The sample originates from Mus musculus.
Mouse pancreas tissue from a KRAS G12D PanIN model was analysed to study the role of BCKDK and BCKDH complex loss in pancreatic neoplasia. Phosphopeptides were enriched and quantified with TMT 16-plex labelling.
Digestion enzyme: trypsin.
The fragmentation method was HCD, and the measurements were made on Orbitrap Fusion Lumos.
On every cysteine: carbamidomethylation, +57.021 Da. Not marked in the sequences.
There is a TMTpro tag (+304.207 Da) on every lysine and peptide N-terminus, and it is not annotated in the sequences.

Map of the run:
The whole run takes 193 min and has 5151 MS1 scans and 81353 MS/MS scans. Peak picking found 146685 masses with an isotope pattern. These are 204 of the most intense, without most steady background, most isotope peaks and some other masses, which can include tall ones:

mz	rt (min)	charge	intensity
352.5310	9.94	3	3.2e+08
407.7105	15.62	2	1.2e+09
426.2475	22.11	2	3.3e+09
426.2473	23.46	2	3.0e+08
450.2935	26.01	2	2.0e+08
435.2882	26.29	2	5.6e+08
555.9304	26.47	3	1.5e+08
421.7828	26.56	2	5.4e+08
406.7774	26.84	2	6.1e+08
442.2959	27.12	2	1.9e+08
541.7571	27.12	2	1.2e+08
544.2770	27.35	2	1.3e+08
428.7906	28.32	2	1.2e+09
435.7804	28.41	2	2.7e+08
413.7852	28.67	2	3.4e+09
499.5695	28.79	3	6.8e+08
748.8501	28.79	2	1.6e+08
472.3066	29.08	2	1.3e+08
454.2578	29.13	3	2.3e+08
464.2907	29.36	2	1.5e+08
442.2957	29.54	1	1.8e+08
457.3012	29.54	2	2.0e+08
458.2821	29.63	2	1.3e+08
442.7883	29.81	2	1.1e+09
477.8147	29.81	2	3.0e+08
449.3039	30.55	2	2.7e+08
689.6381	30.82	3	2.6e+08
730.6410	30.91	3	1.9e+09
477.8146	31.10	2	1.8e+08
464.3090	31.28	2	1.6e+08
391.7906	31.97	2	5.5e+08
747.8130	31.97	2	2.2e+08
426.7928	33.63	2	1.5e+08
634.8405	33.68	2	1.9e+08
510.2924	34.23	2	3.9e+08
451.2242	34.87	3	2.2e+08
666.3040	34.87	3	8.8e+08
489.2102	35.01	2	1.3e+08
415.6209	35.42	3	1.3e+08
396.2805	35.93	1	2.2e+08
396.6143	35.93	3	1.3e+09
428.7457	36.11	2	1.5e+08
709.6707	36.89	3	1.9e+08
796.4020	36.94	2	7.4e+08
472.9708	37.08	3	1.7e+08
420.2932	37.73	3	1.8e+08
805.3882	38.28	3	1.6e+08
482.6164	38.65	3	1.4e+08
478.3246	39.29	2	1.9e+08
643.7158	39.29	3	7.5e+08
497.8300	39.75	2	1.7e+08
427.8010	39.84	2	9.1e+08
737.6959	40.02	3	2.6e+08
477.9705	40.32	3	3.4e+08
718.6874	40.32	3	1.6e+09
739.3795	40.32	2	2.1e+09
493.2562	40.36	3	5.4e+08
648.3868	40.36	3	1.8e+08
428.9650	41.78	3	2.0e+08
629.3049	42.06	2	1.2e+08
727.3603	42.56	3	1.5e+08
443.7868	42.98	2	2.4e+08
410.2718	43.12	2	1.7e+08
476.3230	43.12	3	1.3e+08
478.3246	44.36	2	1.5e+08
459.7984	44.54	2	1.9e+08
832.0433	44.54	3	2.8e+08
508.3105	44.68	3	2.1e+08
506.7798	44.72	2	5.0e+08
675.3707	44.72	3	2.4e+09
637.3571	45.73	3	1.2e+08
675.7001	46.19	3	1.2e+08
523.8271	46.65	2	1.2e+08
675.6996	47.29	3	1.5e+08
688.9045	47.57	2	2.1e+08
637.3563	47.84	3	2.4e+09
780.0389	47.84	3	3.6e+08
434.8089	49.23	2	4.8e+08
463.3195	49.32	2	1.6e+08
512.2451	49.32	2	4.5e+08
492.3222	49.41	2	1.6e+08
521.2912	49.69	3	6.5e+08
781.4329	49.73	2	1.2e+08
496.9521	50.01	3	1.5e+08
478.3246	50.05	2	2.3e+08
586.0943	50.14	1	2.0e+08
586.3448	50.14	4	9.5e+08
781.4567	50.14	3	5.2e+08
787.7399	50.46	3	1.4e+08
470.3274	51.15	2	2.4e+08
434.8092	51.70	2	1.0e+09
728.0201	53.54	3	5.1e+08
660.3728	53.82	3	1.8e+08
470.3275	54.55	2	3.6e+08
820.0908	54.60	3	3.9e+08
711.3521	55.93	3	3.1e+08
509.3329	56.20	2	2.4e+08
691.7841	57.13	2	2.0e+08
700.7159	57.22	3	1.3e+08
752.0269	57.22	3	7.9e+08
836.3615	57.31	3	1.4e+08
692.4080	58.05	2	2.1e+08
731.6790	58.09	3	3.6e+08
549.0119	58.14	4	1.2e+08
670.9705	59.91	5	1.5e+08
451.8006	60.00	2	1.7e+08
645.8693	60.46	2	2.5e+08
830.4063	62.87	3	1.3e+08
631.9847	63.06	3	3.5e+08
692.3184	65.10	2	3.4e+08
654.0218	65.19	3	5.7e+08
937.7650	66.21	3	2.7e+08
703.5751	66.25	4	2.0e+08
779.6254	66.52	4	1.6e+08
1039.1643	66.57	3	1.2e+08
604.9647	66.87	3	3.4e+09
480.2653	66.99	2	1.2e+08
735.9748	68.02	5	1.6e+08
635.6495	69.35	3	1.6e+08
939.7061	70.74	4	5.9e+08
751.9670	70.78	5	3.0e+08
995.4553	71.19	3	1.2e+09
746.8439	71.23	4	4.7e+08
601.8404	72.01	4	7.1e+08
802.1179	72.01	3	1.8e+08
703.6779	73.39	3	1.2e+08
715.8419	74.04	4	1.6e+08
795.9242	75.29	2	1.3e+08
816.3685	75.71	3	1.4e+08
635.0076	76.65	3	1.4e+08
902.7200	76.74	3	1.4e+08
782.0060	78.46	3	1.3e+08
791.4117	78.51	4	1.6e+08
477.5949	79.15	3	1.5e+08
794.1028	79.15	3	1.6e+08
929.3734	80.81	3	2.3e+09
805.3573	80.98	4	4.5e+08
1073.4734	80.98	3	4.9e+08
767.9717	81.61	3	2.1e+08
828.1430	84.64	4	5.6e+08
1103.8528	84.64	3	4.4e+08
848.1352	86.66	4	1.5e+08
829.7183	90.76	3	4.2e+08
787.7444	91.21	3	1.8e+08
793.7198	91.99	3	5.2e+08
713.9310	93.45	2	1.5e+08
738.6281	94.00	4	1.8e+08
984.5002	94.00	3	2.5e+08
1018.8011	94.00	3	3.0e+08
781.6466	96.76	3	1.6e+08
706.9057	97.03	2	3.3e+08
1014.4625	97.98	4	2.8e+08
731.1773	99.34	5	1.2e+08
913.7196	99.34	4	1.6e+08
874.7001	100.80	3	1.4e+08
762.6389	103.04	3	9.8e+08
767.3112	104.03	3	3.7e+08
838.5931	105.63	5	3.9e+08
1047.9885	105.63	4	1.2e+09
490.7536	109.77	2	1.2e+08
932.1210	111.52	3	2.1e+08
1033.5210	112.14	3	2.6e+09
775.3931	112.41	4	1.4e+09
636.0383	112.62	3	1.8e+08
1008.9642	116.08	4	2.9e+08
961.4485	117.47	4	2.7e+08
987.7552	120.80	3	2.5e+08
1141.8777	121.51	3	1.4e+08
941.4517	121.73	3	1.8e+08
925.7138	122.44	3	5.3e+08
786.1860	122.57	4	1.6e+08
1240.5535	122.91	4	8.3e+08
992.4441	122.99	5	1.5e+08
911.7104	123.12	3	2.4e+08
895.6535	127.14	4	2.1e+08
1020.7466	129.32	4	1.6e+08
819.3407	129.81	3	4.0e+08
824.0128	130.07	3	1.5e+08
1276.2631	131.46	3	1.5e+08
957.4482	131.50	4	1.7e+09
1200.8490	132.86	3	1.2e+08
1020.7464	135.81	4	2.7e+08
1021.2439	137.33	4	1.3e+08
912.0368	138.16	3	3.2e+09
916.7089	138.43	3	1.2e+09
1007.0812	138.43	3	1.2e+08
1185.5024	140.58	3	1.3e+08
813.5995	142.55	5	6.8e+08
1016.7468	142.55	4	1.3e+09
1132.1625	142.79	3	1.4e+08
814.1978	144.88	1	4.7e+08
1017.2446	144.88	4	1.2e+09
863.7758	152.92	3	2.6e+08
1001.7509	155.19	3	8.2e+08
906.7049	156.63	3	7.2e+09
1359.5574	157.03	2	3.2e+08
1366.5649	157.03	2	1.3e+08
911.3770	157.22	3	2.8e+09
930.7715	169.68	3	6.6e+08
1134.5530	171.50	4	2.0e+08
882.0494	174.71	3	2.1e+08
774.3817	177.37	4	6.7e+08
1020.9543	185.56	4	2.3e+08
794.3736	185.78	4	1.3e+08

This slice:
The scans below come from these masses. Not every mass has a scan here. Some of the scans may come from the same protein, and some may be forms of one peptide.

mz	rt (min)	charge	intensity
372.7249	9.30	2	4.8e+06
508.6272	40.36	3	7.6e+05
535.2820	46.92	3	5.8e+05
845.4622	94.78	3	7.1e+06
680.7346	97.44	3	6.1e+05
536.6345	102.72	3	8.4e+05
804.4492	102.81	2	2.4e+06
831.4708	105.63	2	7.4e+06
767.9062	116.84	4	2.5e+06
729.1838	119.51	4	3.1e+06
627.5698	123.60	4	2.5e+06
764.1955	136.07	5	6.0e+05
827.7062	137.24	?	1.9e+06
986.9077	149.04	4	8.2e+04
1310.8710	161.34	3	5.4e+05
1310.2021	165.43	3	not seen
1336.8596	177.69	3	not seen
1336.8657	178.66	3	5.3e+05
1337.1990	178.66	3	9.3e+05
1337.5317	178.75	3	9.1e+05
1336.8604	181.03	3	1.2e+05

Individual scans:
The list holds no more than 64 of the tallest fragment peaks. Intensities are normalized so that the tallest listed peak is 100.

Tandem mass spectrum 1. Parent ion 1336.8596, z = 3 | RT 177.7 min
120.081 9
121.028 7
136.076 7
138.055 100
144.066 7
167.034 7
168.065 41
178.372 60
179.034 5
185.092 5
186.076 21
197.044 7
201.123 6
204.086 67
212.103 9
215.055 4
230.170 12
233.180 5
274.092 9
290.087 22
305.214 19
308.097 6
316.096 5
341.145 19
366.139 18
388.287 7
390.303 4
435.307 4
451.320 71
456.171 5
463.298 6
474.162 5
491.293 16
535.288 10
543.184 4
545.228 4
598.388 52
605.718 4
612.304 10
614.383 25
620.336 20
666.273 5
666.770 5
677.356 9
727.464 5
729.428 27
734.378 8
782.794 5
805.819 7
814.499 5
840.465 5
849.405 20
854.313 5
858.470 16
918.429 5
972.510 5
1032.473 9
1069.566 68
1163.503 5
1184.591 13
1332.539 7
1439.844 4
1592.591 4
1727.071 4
Assigned peaks: 451.320 = y1, 598.388 = y2, 729.428 = y3, 858.470 = y4, 972.510 = y5, 1069.566 = y6, 535.288 = y6²⁺, 1184.591 = y7, 491.293 = b1, 620.336 = b2, 677.356 = b3, 734.378 = b4, 849.405 = b5, 840.465 = y4-H2O, 918.429 = b6-H3PO4, 1032.473 = b7-H3PO4, 1592.591 = b11-H3PO4, 463.298 = a1, 341.145 = int(PNE), 456.171 = int(DPNE), 120.081 = F immonium, 136.076 = Y immonium, 305.214 = cleaved tag
Sequence: WEGGDS[Phospho]NS[Phospho]DDYDLESDMSNGWDPNEMFK
How sure: 70%
Next best: WEGGDS[Phospho]NSDDY[Phospho]DLESDMSNGWDPNEMFK [10%]; WEGGDSNS[Phospho]DDY[Phospho]DLESDMSNGWDPNEMFK [5%]
Positional isomers that this scan does not fully resolve.
Protein: Ataxin-2-like protein (Atxn2l, Q7TQH0)

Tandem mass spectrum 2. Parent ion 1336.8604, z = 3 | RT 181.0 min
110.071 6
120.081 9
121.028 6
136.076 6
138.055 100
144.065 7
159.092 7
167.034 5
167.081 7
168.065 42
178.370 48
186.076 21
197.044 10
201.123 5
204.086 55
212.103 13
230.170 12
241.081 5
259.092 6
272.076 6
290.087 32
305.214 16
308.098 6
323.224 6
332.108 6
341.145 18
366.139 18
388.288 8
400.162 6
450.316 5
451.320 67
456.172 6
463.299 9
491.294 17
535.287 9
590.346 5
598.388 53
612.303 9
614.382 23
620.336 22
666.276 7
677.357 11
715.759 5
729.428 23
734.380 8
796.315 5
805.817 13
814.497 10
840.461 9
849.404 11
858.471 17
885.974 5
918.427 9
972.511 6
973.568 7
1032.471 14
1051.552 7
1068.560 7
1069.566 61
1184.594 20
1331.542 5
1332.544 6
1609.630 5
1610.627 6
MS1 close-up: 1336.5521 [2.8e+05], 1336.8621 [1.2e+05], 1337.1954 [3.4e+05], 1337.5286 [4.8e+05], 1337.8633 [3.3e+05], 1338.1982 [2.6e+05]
Assigned peaks: 451.320 = y1, 598.388 = y2, 729.428 = y3, 858.471 = y4, 972.511 = y5, 1069.566 = y6, 535.287 = y6²⁺, 1184.594 = y7, 491.294 = b1, 620.336 = b2, 677.357 = b3, 734.380 = b4, 849.404 = b5, 840.461 = y4-H2O, 1051.552 = y6-H2O, 918.427 = b6-H3PO4, 1032.471 = b7-H3PO4, 463.299 = a1, 332.108 = int(ESD), 341.145 = int(PNE), 456.172 = int(DPNE), 120.081 = F immonium, 136.076 = Y immonium, 159.092 = W immonium, 305.214 = cleaved tag
Sequence: WEGGDS[Phospho]NS[Phospho]DDYDLESDMSNGWDPNEMFK
How sure: 35%
Next best: WEGGDS[Phospho]NSDDYDLES[Phospho]DMSNGWDPNEMFK [20%]; WEGGDS[Phospho]NSDDYDLESDMS[Phospho]NGWDPNEMFK [15%]; WEGGDS[Phospho]NSDDY[Phospho]DLESDMSNGWDPNEMFK [10%]
Positional isomers that this scan does not fully resolve.
Protein: Ataxin-2-like protein (Atxn2l, Q7TQH0), if the peptide is right

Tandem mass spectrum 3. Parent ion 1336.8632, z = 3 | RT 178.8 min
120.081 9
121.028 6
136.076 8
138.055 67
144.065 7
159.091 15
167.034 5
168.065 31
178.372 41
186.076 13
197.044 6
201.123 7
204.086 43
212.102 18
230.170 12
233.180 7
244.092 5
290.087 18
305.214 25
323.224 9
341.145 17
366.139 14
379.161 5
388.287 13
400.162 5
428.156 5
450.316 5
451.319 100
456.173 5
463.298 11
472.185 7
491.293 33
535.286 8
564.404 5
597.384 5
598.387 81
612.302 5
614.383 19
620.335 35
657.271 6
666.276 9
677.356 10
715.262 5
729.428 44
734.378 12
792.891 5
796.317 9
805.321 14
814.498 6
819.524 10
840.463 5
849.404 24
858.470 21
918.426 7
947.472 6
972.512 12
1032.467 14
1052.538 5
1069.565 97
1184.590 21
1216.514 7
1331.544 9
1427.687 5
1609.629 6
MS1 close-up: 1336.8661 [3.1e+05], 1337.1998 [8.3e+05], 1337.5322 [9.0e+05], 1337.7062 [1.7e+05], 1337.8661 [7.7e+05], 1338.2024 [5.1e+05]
Assigned peaks: 451.319 = y1, 598.387 = y2, 729.428 = y3, 858.470 = y4, 972.512 = y5, 1069.565 = y6, 535.286 = y6²⁺, 1184.590 = y7, 1427.687 = y9, 491.293 = b1, 620.335 = b2, 677.356 = b3, 734.378 = b4, 849.404 = b5, 840.463 = y4-H2O, 1052.538 = y6-NH3, 918.426 = b6-H3PO4, 1032.467 = b7-H3PO4, 463.298 = a1, 212.102 = int(PN), 244.092 = int(NE), 341.145 = int(PNE), 456.173 = int(DPNE), 472.185 = int(PNEM), 120.081 = F immonium, 136.076 = Y immonium, 159.091 = W immonium, 305.214 = cleaved tag
Sequence: WEGGDS[Phospho]NS[Phospho]DDYDLESDMSNGWDPNEMFK
How sure: 65%
Next best: WEGGDS[Phospho]NSDDYDLES[Phospho]DMSNGWDPNEMFK [10%]; WEGGDS[Phospho]NSDDYDLESDMS[Phospho]NGWDPNEMFK [5%]
Positional isomers that this scan does not fully resolve.
Protein: Ataxin-2-like protein (Atxn2l, Q7TQH0)

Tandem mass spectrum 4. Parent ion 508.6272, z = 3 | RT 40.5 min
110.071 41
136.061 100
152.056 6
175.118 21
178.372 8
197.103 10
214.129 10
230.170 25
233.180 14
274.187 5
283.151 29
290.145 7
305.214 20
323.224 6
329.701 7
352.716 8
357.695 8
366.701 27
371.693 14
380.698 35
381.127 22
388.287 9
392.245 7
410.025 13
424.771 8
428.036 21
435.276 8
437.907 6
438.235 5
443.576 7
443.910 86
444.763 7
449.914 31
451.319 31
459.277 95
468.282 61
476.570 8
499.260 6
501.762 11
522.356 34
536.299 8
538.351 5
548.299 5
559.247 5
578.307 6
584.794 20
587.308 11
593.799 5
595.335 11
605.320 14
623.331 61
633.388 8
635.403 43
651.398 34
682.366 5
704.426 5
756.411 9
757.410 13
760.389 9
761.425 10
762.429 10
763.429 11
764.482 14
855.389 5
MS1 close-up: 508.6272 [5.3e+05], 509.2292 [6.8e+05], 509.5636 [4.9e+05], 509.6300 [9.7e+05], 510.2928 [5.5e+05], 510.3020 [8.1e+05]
Assigned peaks: 451.319 = y1, 522.356 = y2, 651.398 = y3, 764.482 = y4, 392.245 = b1, 536.299 = b3, 623.331 = b4, 760.389 = b5, 380.698 = b5²⁺, 501.762 = b7²⁺, 633.388 = y3-H2O, 605.320 = b4-H2O, 371.693 = b5-H2O²⁺, 595.335 = a4, 110.071 = H immonium, 305.214 = cleaved tag
Sequence: SSGSHLEAK
How sure: 99%
Protein: Voltage-gated monoatomic cation channel TMEM109 (Tmem109, Q3UBX0)

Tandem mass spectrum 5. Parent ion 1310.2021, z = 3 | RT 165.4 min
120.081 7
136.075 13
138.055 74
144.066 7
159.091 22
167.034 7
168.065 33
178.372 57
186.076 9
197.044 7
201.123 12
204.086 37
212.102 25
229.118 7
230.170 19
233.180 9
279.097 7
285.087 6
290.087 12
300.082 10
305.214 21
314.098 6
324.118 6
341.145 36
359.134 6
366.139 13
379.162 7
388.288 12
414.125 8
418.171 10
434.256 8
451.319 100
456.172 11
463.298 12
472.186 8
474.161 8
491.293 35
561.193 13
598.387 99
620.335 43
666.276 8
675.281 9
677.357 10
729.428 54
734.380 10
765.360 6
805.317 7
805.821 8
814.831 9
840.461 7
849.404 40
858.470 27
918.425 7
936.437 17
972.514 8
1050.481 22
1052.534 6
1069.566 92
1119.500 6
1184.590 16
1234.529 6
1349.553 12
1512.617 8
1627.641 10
Assigned peaks: 451.319 = y1, 598.387 = y2, 729.428 = y3, 858.470 = y4, 972.514 = y5, 1069.566 = y6, 1184.590 = y7, 491.293 = b1, 620.335 = b2, 677.357 = b3, 734.380 = b4, 849.404 = b5, 936.437 = b6, 1050.481 = b7, 840.461 = y4-H2O, 1052.534 = y6-NH3, 918.425 = b6-H2O, 1119.500 = b8-H3PO4, 1234.529 = b9-H3PO4, 1349.553 = b10-H3PO4, 1512.617 = b11-H3PO4, 1627.641 = b12-H3PO4, 463.298 = a1, 201.123 = int(DL-CO), 212.102 = int(PN), 229.118 = int(DL), 279.097 = int(DY), 341.145 = int(PNE), 359.134 = int(GWD), 456.172 = int(DPNE), 472.186 = int(PNEM), 120.081 = F immonium, 136.075 = Y immonium, 159.091 = W immonium, 305.214 = cleaved tag
Sequence: WEGGDSNS[Phospho]DDYDLESDMSNGWDPNEMFK
How sure: 99%
Protein: Ataxin-2-like protein (Atxn2l, Q7TQH0)

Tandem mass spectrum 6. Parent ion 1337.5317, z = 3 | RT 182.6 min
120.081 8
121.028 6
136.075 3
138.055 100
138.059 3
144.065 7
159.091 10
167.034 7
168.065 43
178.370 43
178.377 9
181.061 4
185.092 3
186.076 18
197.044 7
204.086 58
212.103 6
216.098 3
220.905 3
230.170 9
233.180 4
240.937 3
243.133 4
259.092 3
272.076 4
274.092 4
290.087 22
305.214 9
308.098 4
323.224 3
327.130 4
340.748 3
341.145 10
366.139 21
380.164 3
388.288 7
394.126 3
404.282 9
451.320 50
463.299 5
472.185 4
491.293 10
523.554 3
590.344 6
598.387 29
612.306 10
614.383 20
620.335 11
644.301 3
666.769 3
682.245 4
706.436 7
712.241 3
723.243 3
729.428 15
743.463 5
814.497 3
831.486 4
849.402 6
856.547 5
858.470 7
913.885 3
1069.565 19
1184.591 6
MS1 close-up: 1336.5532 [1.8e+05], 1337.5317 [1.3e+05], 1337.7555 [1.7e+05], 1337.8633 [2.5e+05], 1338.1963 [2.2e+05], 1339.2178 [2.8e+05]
Assigned peaks: 451.320 = y1, 598.387 = y2, 729.428 = y3, 858.470 = y4, 1069.565 = y6, 1184.591 = y7, 491.293 = b1, 620.335 = b2, 849.402 = b5, 463.299 = a1, 327.130 = int(DPN), 341.145 = int(PNE), 394.126 = int(DDY), 472.185 = int(PNEM), 120.081 = F immonium, 136.075 = Y immonium, 159.091 = W immonium, 305.214 = cleaved tag
Sequence: WEGGDS[Phospho]NSDDYDLESDMS[Phospho]NGWDPNEMFK via the M+2 peak
How sure: 20%
Next best: WEGGDS[Phospho]NSDDYDLES[Phospho]DMSNGWDPNEMFK via the M+2 peak [15%]; WEGGDS[Phospho]NS[Phospho]DDYDLESDMSNGWDPNEMFK via the M+2 peak [15%]; WEGGDSNS[Phospho]DDYDLESDMS[Phospho]NGWDPNEMFK via the M+2 peak [10%]
Positional isomers that this scan does not fully resolve.
Protein: Ataxin-2-like protein (Atxn2l, Q7TQH0), if the peptide is right

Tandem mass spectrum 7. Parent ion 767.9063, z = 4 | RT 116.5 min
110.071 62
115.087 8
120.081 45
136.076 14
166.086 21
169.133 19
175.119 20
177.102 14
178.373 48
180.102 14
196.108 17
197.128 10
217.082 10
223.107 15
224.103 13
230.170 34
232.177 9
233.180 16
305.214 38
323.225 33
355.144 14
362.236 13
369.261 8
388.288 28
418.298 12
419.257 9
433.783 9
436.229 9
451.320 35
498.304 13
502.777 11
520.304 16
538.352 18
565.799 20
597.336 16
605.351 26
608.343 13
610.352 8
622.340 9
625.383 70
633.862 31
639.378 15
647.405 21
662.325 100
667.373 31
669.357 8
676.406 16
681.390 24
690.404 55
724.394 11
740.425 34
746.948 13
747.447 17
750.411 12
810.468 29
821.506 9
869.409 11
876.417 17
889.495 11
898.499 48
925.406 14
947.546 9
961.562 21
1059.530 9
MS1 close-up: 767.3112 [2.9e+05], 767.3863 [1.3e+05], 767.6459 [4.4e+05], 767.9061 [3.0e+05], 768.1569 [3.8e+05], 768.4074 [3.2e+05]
Assigned peaks: 451.320 = y1, 538.352 = y2, 625.383 = y3, 821.506 = y5, 433.783 = b2²⁺, 498.304 = b3²⁺, 605.351 = b5²⁺, 633.862 = b6²⁺, 690.404 = b7²⁺, 746.948 = b8²⁺, 898.499 = b11²⁺, 947.546 = y7-H3PO4, 889.495 = b11-H2O²⁺, 305.214 = cleaved tag, 747.447 = b8²⁺ isotope
Sequence: EKEVDGLLTSDPMGS[Phospho]PVSSK
How sure: 80%
Next best: EKEVDGLLTS[Phospho]DPMGSPVSSK [10%]; EKEVDGLLT[Phospho]SDPMGSPVSSK [5%]
Positional isomers that this scan does not fully resolve.
Protein: Ataxin-2-like protein (Atxn2l, Q7TQH0)

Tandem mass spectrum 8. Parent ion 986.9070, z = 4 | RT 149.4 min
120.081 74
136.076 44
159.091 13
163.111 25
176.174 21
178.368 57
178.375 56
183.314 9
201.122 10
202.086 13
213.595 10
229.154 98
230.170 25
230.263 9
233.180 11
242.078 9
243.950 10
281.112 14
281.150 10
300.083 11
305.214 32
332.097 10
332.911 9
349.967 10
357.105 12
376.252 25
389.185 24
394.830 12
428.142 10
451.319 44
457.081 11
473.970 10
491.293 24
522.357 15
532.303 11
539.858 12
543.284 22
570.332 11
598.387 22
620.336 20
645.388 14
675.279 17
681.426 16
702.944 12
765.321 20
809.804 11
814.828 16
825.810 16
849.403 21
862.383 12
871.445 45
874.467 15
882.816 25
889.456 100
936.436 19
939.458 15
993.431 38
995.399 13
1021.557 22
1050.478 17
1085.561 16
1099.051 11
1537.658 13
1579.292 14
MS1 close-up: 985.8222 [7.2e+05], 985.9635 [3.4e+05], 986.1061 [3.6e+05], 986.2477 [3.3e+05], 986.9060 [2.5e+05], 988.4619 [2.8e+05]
Against scan 5, the neutral mass is about 16.01 Da heavier. Shared peaks include that scan's b1, b2, b5, b6, b7, y1 and y2. Moved by the same mass: scan 5's y4 to 874.467, y6 to 1085.561.
Assigned peaks: 451.319 = y1, 598.387 = y2, 874.467 = y4, 1085.561 = y6, 543.284 = y6²⁺, 491.293 = b1, 620.336 = b2, 849.403 = b5, 936.436 = b6, 1050.478 = b7, 681.426 = y3-CH4SO, 1021.557 = y6-CH4SO, 120.081 = F immonium, 136.076 = Y immonium, 159.091 = W immonium, 305.214 = cleaved tag
Sequence: WEGGDSNS[Phospho]DDYDLESDMSNGWDPNEM[Oxidation]FK
How sure: 65%
Next best: WEGGDSNSDDYDLES[Phospho]DMSNGWDPNEM[Oxidation]FK [10%]; WEGGDSNSDDYDLESDMS[Phospho]NGWDPNEM[Oxidation]FK [10%]; WEGGDSNSDDY[Phospho]DLESDMSNGWDPNEM[Oxidation]FK [5%]
Positional isomers that this scan does not fully resolve.
Protein: Ataxin-2-like protein (Atxn2l, Q7TQH0)

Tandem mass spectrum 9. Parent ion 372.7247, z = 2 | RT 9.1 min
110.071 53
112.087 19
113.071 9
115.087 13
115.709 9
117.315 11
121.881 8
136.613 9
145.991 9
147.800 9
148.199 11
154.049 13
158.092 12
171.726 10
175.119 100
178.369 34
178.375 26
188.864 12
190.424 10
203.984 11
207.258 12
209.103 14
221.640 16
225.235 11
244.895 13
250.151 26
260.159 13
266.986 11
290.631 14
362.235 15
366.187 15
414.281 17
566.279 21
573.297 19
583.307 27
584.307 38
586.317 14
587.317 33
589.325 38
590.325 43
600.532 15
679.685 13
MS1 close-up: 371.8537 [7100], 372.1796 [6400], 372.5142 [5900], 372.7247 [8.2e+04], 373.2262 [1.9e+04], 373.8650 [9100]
Assigned peaks: nothing assigned
Sequence: unassigned

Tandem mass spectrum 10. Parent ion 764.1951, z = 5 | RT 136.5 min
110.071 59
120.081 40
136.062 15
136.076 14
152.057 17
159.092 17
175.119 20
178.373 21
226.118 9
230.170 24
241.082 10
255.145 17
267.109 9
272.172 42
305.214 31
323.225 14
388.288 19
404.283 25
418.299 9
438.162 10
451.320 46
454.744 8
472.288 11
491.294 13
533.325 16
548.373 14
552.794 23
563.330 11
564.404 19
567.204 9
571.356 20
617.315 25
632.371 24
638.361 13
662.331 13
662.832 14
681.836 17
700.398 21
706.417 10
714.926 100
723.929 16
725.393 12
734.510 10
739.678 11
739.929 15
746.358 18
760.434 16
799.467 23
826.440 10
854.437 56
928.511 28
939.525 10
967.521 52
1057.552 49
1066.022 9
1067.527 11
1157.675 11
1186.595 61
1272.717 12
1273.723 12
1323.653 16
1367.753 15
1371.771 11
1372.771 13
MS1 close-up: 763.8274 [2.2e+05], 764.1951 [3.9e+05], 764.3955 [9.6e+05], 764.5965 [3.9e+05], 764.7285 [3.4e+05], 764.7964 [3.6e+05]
Assigned peaks: 451.320 = y1, 564.404 = y2, 734.510 = y4, 404.283 = b1, 632.371 = b3, 760.434 = b5, 305.214 = cleaved tag
Sequence: VPMAGVGGTEGPEQLPAPCPSQTGS[Phospho]PPVGLIK
How sure: 40%
Next best: VPMAGVGGT[Phospho]EGPEQLPAPCPSQTGSPPVGLIK [10%]; VPMAGVGGTEGPEQLPAPCPS[Phospho]QTGSPPVGLIK [5%]; VPMAGVGGTEGPEQLPAPCPSQT[Phospho]GSPPVGLIK [5%]
Positional isomers that this scan does not fully resolve.
Protein: Ataxin-2-like protein (Atxn2l, Q7TQH0), if the peptide is right

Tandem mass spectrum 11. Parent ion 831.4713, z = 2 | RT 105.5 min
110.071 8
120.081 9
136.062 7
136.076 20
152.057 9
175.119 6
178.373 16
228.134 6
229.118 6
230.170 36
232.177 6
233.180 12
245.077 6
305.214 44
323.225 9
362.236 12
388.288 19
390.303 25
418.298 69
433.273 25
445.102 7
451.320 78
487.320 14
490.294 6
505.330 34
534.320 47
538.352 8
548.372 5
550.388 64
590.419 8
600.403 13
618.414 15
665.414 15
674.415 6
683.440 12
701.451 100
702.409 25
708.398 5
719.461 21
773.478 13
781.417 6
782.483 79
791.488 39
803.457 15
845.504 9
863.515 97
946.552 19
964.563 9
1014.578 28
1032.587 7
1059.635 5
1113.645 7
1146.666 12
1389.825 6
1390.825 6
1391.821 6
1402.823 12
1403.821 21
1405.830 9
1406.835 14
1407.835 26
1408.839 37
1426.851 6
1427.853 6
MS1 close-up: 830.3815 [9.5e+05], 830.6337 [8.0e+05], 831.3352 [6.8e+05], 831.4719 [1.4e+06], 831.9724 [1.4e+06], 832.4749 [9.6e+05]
Assigned peaks: 451.320 = y1, 550.388 = y2, 665.414 = y3, 863.515 = y5, 418.298 = b1, 505.330 = b2, 618.414 = b3, 845.504 = y5-H2O, 946.552 = y6-H3PO4, 1059.635 = y7-H3PO4, 1146.666 = y8-H3PO4, 487.320 = b2-H2O, 600.403 = b3-H2O, 701.451 = b4-H3PO4, 781.417 = b4-H2O, 1014.578 = b7-H3PO4, 1113.645 = b8-H3PO4, 390.303 = a1, 590.419 = a3, 782.483 = prec-H3PO4²⁺, 305.214 = cleaved tag
Sequence: LSLT[Phospho]PTDVK
How sure: 95%
Protein: Ataxin-2-like protein (Atxn2l, Q7TQH0)

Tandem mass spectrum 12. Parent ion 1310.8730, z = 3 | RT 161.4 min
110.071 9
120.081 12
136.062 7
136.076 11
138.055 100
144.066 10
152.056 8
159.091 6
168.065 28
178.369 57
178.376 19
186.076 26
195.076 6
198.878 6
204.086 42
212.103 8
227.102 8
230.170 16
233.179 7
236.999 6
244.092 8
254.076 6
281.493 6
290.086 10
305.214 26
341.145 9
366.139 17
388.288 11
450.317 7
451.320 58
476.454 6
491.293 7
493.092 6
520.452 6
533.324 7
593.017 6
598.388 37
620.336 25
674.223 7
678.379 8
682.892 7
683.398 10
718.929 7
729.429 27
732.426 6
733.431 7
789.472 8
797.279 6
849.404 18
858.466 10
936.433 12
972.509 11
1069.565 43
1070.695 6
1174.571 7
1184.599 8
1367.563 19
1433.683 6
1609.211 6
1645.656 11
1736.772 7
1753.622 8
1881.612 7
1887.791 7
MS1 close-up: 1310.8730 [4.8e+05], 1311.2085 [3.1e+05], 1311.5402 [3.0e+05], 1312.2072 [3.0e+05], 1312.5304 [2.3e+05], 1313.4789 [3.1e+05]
Assigned peaks: 451.320 = y1, 598.388 = y2, 729.429 = y3, 858.466 = y4, 972.509 = y5, 1069.565 = y6, 1184.599 = y7, 491.293 = b1, 620.336 = b2, 849.404 = b5, 936.433 = b6, 1367.563 = b10, 1645.656 = b12, 1887.791 = b14, 244.092 = int(EGG), 341.145 = int(PNE), 120.081 = F immonium, 136.076 = Y immonium, 159.091 = W immonium, 305.214 = cleaved tag
Sequence: WEGGDSNSDDYDLES[Phospho]DMSN[Deamidated]GWDPNEMFK via the M+1 peak
How sure: 50%
Next best: WEGGDSNSDDYDLESDMS[Phospho]NGWDPNEMFK via the M+2 peak [25%]; WEGGDSNSDDYDLES[Phospho]DMSNGWDPNEMFK via the M+2 peak [15%]
Protein: Ataxin-2-like protein (Atxn2l, Q7TQH0)

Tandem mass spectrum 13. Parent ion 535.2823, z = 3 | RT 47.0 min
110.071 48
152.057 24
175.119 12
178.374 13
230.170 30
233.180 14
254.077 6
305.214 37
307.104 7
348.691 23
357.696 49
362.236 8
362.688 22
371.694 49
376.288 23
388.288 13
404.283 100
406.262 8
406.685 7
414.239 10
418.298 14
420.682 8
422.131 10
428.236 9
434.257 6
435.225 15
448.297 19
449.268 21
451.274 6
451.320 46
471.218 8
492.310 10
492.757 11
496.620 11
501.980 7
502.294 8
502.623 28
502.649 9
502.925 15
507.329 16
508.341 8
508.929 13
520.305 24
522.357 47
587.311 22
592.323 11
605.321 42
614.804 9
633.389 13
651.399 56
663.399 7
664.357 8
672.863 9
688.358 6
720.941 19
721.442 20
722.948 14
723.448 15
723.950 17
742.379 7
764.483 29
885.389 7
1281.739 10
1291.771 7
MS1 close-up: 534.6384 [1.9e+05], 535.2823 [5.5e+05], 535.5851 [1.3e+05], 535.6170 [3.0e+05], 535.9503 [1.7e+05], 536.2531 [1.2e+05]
Assigned peaks: 451.320 = y1, 522.357 = y2, 651.399 = y3, 764.483 = y4, 451.274 = y5²⁺, 420.682 = b5²⁺, 633.389 = y3-H2O, 605.321 = b4-H3PO4, 742.379 = b5-H3PO4, 371.694 = b5-H3PO4²⁺, 428.236 = b6-H3PO4²⁺, 492.757 = b7-H3PO4²⁺, 502.623 = prec-H3PO4³⁺, 110.071 = H immonium, 305.214 = cleaved tag
Sequence: SSGS[Phospho]HLEAK
How sure: 40%
Next best: S[Phospho]SGSHLEAK [40%]; SS[Phospho]GSHLEAK [15%]
Positional isomers that this scan does not fully resolve.
Protein: Voltage-gated monoatomic cation channel TMEM109 (Tmem109, Q3UBX0)

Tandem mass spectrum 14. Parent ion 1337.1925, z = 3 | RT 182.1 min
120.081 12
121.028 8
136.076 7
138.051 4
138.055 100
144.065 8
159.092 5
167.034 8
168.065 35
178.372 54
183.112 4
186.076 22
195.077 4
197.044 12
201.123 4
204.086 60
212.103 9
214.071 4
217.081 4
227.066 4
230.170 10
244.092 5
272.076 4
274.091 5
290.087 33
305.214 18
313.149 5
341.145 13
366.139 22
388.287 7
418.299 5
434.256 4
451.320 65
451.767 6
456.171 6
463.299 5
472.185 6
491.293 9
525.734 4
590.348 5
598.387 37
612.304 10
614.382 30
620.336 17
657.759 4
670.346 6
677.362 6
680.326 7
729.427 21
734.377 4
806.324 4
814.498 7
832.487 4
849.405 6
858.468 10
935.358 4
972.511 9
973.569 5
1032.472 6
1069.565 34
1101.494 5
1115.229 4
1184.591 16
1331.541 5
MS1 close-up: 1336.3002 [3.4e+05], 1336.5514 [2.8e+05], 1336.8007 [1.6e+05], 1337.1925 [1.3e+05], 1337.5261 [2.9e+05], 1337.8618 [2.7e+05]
Assigned peaks: 451.320 = y1, 598.387 = y2, 729.427 = y3, 858.468 = y4, 972.511 = y5, 1069.565 = y6, 1184.591 = y7, 491.293 = b1, 620.336 = b2, 677.362 = b3, 734.377 = b4, 849.405 = b5, 1032.472 = b7-H2O, 463.299 = a1, 244.092 = int(EGG), 341.145 = int(PNE), 456.171 = int(DPNE), 472.185 = int(PNEM), 120.081 = F immonium, 136.076 = Y immonium, 159.092 = W immonium, 305.214 = cleaved tag
Sequence: WEGGDSNS[Phospho]DDY[Phospho]DLESDMSN[Deamidated]GWDPNEMFK
How sure: 35%
Next best: WEGGDS[Phospho]NS[Phospho]DDYDLESDMSNGWDPNEMFK via the M+1 peak [15%]; WEGGDS[Phospho]NSDDYDLESDMS[Phospho]NGWDPNEMFK via the M+1 peak [10%]; WEGGDS[Phospho]NSDDYDLES[Phospho]DMSNGWDPNEMFK via the M+1 peak [10%]
Protein: Ataxin-2-like protein (Atxn2l, Q7TQH0), if the peptide is right

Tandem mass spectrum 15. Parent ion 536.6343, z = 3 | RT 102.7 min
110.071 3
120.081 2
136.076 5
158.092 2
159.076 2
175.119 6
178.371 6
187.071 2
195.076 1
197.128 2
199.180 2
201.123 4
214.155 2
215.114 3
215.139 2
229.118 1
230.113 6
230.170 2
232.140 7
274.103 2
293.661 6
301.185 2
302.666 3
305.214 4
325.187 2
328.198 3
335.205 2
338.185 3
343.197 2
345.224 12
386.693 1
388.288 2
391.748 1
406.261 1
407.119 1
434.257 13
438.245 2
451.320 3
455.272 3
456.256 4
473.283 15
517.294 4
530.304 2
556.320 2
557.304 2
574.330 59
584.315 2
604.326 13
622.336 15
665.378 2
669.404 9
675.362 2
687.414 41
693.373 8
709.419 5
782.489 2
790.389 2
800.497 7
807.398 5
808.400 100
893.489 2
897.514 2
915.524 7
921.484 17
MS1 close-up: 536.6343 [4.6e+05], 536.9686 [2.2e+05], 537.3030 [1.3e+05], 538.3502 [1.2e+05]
Assigned peaks: 175.119 = y1, 232.140 = y2, 345.224 = y3, 473.283 = y4, 574.330 = y5, 687.414 = y6, 800.497 = y7, 915.524 = y8, 434.257 = b1, 622.336 = b3, 693.373 = b4, 808.400 = b5, 921.484 = b6, 158.092 = y1-NH3, 215.114 = y2-NH3, 328.198 = y3-NH3, 455.272 = y4-H2O, 456.256 = y4-NH3, 556.320 = y5-H2O, 557.304 = y5-NH3, 669.404 = y6-H2O, 335.205 = y6-H2O²⁺, 782.489 = y7-H2O, 391.748 = y7-H2O²⁺, 897.514 = y8-H2O, 517.294 = b2-H2O, 604.326 = b3-H2O, 675.362 = b4-H2O, 790.389 = b5-H2O, 406.261 = a1, 665.378 = a4, 893.489 = a6, 159.076 = int(SA), 187.071 = int(AD), 197.128 = int(LT-H2O), 201.123 = int(DI-CO), 215.139 = int(LT), 229.118 = int(DI), 230.113 = int(TQ), 274.103 = int(SAD), 325.187 = int(LTQ-H2O), 343.197 = int(LTQ), 305.214 = cleaved tag
Sequence: ETSADILTQIGR
How sure: 99%
Protein: Voltage-gated monoatomic cation channel TMEM109 (Tmem109, Q3UBX0)

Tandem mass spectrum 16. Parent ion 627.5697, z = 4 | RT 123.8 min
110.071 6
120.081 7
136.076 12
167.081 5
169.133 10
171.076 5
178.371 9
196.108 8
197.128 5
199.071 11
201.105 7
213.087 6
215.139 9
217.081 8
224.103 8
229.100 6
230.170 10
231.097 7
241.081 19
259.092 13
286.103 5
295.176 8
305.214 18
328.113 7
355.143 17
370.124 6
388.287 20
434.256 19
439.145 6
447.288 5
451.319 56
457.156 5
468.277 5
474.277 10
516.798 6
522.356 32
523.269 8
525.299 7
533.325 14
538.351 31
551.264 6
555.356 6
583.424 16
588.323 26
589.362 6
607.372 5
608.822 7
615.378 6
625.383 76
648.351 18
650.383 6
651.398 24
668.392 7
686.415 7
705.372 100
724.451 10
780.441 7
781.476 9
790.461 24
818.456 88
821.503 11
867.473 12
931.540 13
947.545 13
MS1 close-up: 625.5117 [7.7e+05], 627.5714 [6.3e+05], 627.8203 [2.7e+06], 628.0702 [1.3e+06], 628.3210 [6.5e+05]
Assigned peaks: 451.319 = y1, 538.351 = y2, 625.383 = y3, 724.451 = y4, 821.503 = y5, 523.269 = y7²⁺, 434.256 = b1, 533.325 = b2, 648.351 = b3, 705.372 = b4, 818.456 = b5, 931.540 = b6, 607.372 = y3-H2O, 947.545 = y7-H3PO4, 474.277 = y7-H3PO4²⁺, 588.323 = y9-H3PO4²⁺, 790.461 = a5, 169.133 = int(PV-CO), 197.128 = int(PV), 201.105 = int(PM-CO), 213.087 = int(DP), 215.139 = int(LT), 229.100 = int(PM), 305.214 = cleaved tag
Sequence: EVDGLLTSDPMGS[Phospho]PVSSK
How sure: 99%
Protein: Ataxin-2-like protein (Atxn2l, Q7TQH0)

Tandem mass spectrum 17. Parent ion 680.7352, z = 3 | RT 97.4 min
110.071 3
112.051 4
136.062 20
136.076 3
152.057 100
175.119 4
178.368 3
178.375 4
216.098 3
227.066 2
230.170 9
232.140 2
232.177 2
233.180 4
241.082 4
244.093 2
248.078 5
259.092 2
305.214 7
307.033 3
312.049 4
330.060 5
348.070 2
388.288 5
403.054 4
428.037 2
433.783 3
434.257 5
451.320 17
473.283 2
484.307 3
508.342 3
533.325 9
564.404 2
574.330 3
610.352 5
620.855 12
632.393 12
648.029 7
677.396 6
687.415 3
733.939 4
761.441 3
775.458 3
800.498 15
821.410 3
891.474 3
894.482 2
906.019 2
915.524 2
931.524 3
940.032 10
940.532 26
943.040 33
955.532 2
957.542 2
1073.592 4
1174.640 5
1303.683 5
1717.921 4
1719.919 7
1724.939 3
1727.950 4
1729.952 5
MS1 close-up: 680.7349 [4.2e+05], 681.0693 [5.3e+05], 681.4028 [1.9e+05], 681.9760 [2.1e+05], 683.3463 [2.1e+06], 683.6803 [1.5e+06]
Compared with scan 15, this peptide measures about 432.30 Da heavier. Shared peaks include that scan's y1, y2, y4, y5, y6, y7 and y8.
Assigned peaks: 175.119 = y1, 232.140 = y2, 473.283 = y4, 574.330 = y5, 687.415 = y6, 800.498 = y7, 915.524 = y8, 1073.592 = y10, 1174.640 = y11, 1303.683 = y12, 433.783 = b2²⁺, 484.307 = b3²⁺, 620.855 = b6²⁺, 677.396 = b7²⁺, 733.939 = b8²⁺, 775.458 = b9-H2O²⁺, 305.214 = cleaved tag
Sequence: KETSADILTQIGR
How sure: 99%
Protein: Voltage-gated monoatomic cation channel TMEM109 (Tmem109, Q3UBX0)

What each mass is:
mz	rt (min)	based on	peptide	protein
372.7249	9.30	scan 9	unlabelled	-
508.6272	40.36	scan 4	SSGSHLEAK	Tmem109
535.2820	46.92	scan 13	SSGS[Phospho]HLEAK (site uncertain)	Tmem109
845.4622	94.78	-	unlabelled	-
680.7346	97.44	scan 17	KETSADILTQIGR	Tmem109
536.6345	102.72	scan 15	ETSADILTQIGR	Tmem109
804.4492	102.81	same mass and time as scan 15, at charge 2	ETSADILTQIGR	Tmem109
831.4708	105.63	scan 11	LSLT[Phospho]PTDVK	Atxn2l
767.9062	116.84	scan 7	EKEVDGLLTSDPMGS[Phospho]PVSSK (site uncertain)	Atxn2l
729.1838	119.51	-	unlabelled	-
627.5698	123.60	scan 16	EVDGLLTSDPMGS[Phospho]PVSSK	Atxn2l
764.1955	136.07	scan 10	VPMAGVGGTEGPEQLPAPCPSQTGS[Phospho]PPVGLIK (only a guess)	Atxn2l, if the peptide is right
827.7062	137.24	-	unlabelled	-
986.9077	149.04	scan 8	WEGGDSNS[Phospho]DDYDLESDMSNGWDPNEM[Oxidation]FK (site uncertain)	Atxn2l
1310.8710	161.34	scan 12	WEGGDSNSDDYDLES[Phospho]DMSN[Deamidated]GWDPNEMFK via the M+1 peak (modification uncertain)	Atxn2l
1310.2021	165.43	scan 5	WEGGDSNS[Phospho]DDYDLESDMSNGWDPNEMFK	Atxn2l
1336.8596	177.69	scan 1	WEGGDS[Phospho]NS[Phospho]DDYDLESDMSNGWDPNEMFK (site uncertain)	Atxn2l
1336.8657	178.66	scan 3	WEGGDS[Phospho]NS[Phospho]DDYDLESDMSNGWDPNEMFK (site uncertain)	Atxn2l
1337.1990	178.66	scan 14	WEGGDSNS[Phospho]DDY[Phospho]DLESDMSN[Deamidated]GWDPNEMFK (only a guess)	Atxn2l, if the peptide is right
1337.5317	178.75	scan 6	WEGGDS[Phospho]NSDDYDLESDMS[Phospho]NGWDPNEMFK via the M+2 peak (only a guess)	Atxn2l, if the peptide is right
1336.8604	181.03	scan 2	WEGGDS[Phospho]NS[Phospho]DDYDLESDMSNGWDPNEMFK (only a guess)	Atxn2l, if the peptide is right

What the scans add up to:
- Scans 1, 3, 5, 7, 8, 11, 12 and 16: 4 peptides of Ataxin-2-like protein (Atxn2l, Q7TQH0). These scans cover residues 229-256, 502-510 and 583-602 of its 1049 residues. Scans 2, 6, 10 and 14 may belong here too.
- Scans 4, 13, 15 and 17: 3 peptides of Voltage-gated monoatomic cation channel TMEM109 (Tmem109, Q3UBX0). These scans cover residues 47-59 and 207-215 of its 243 residues.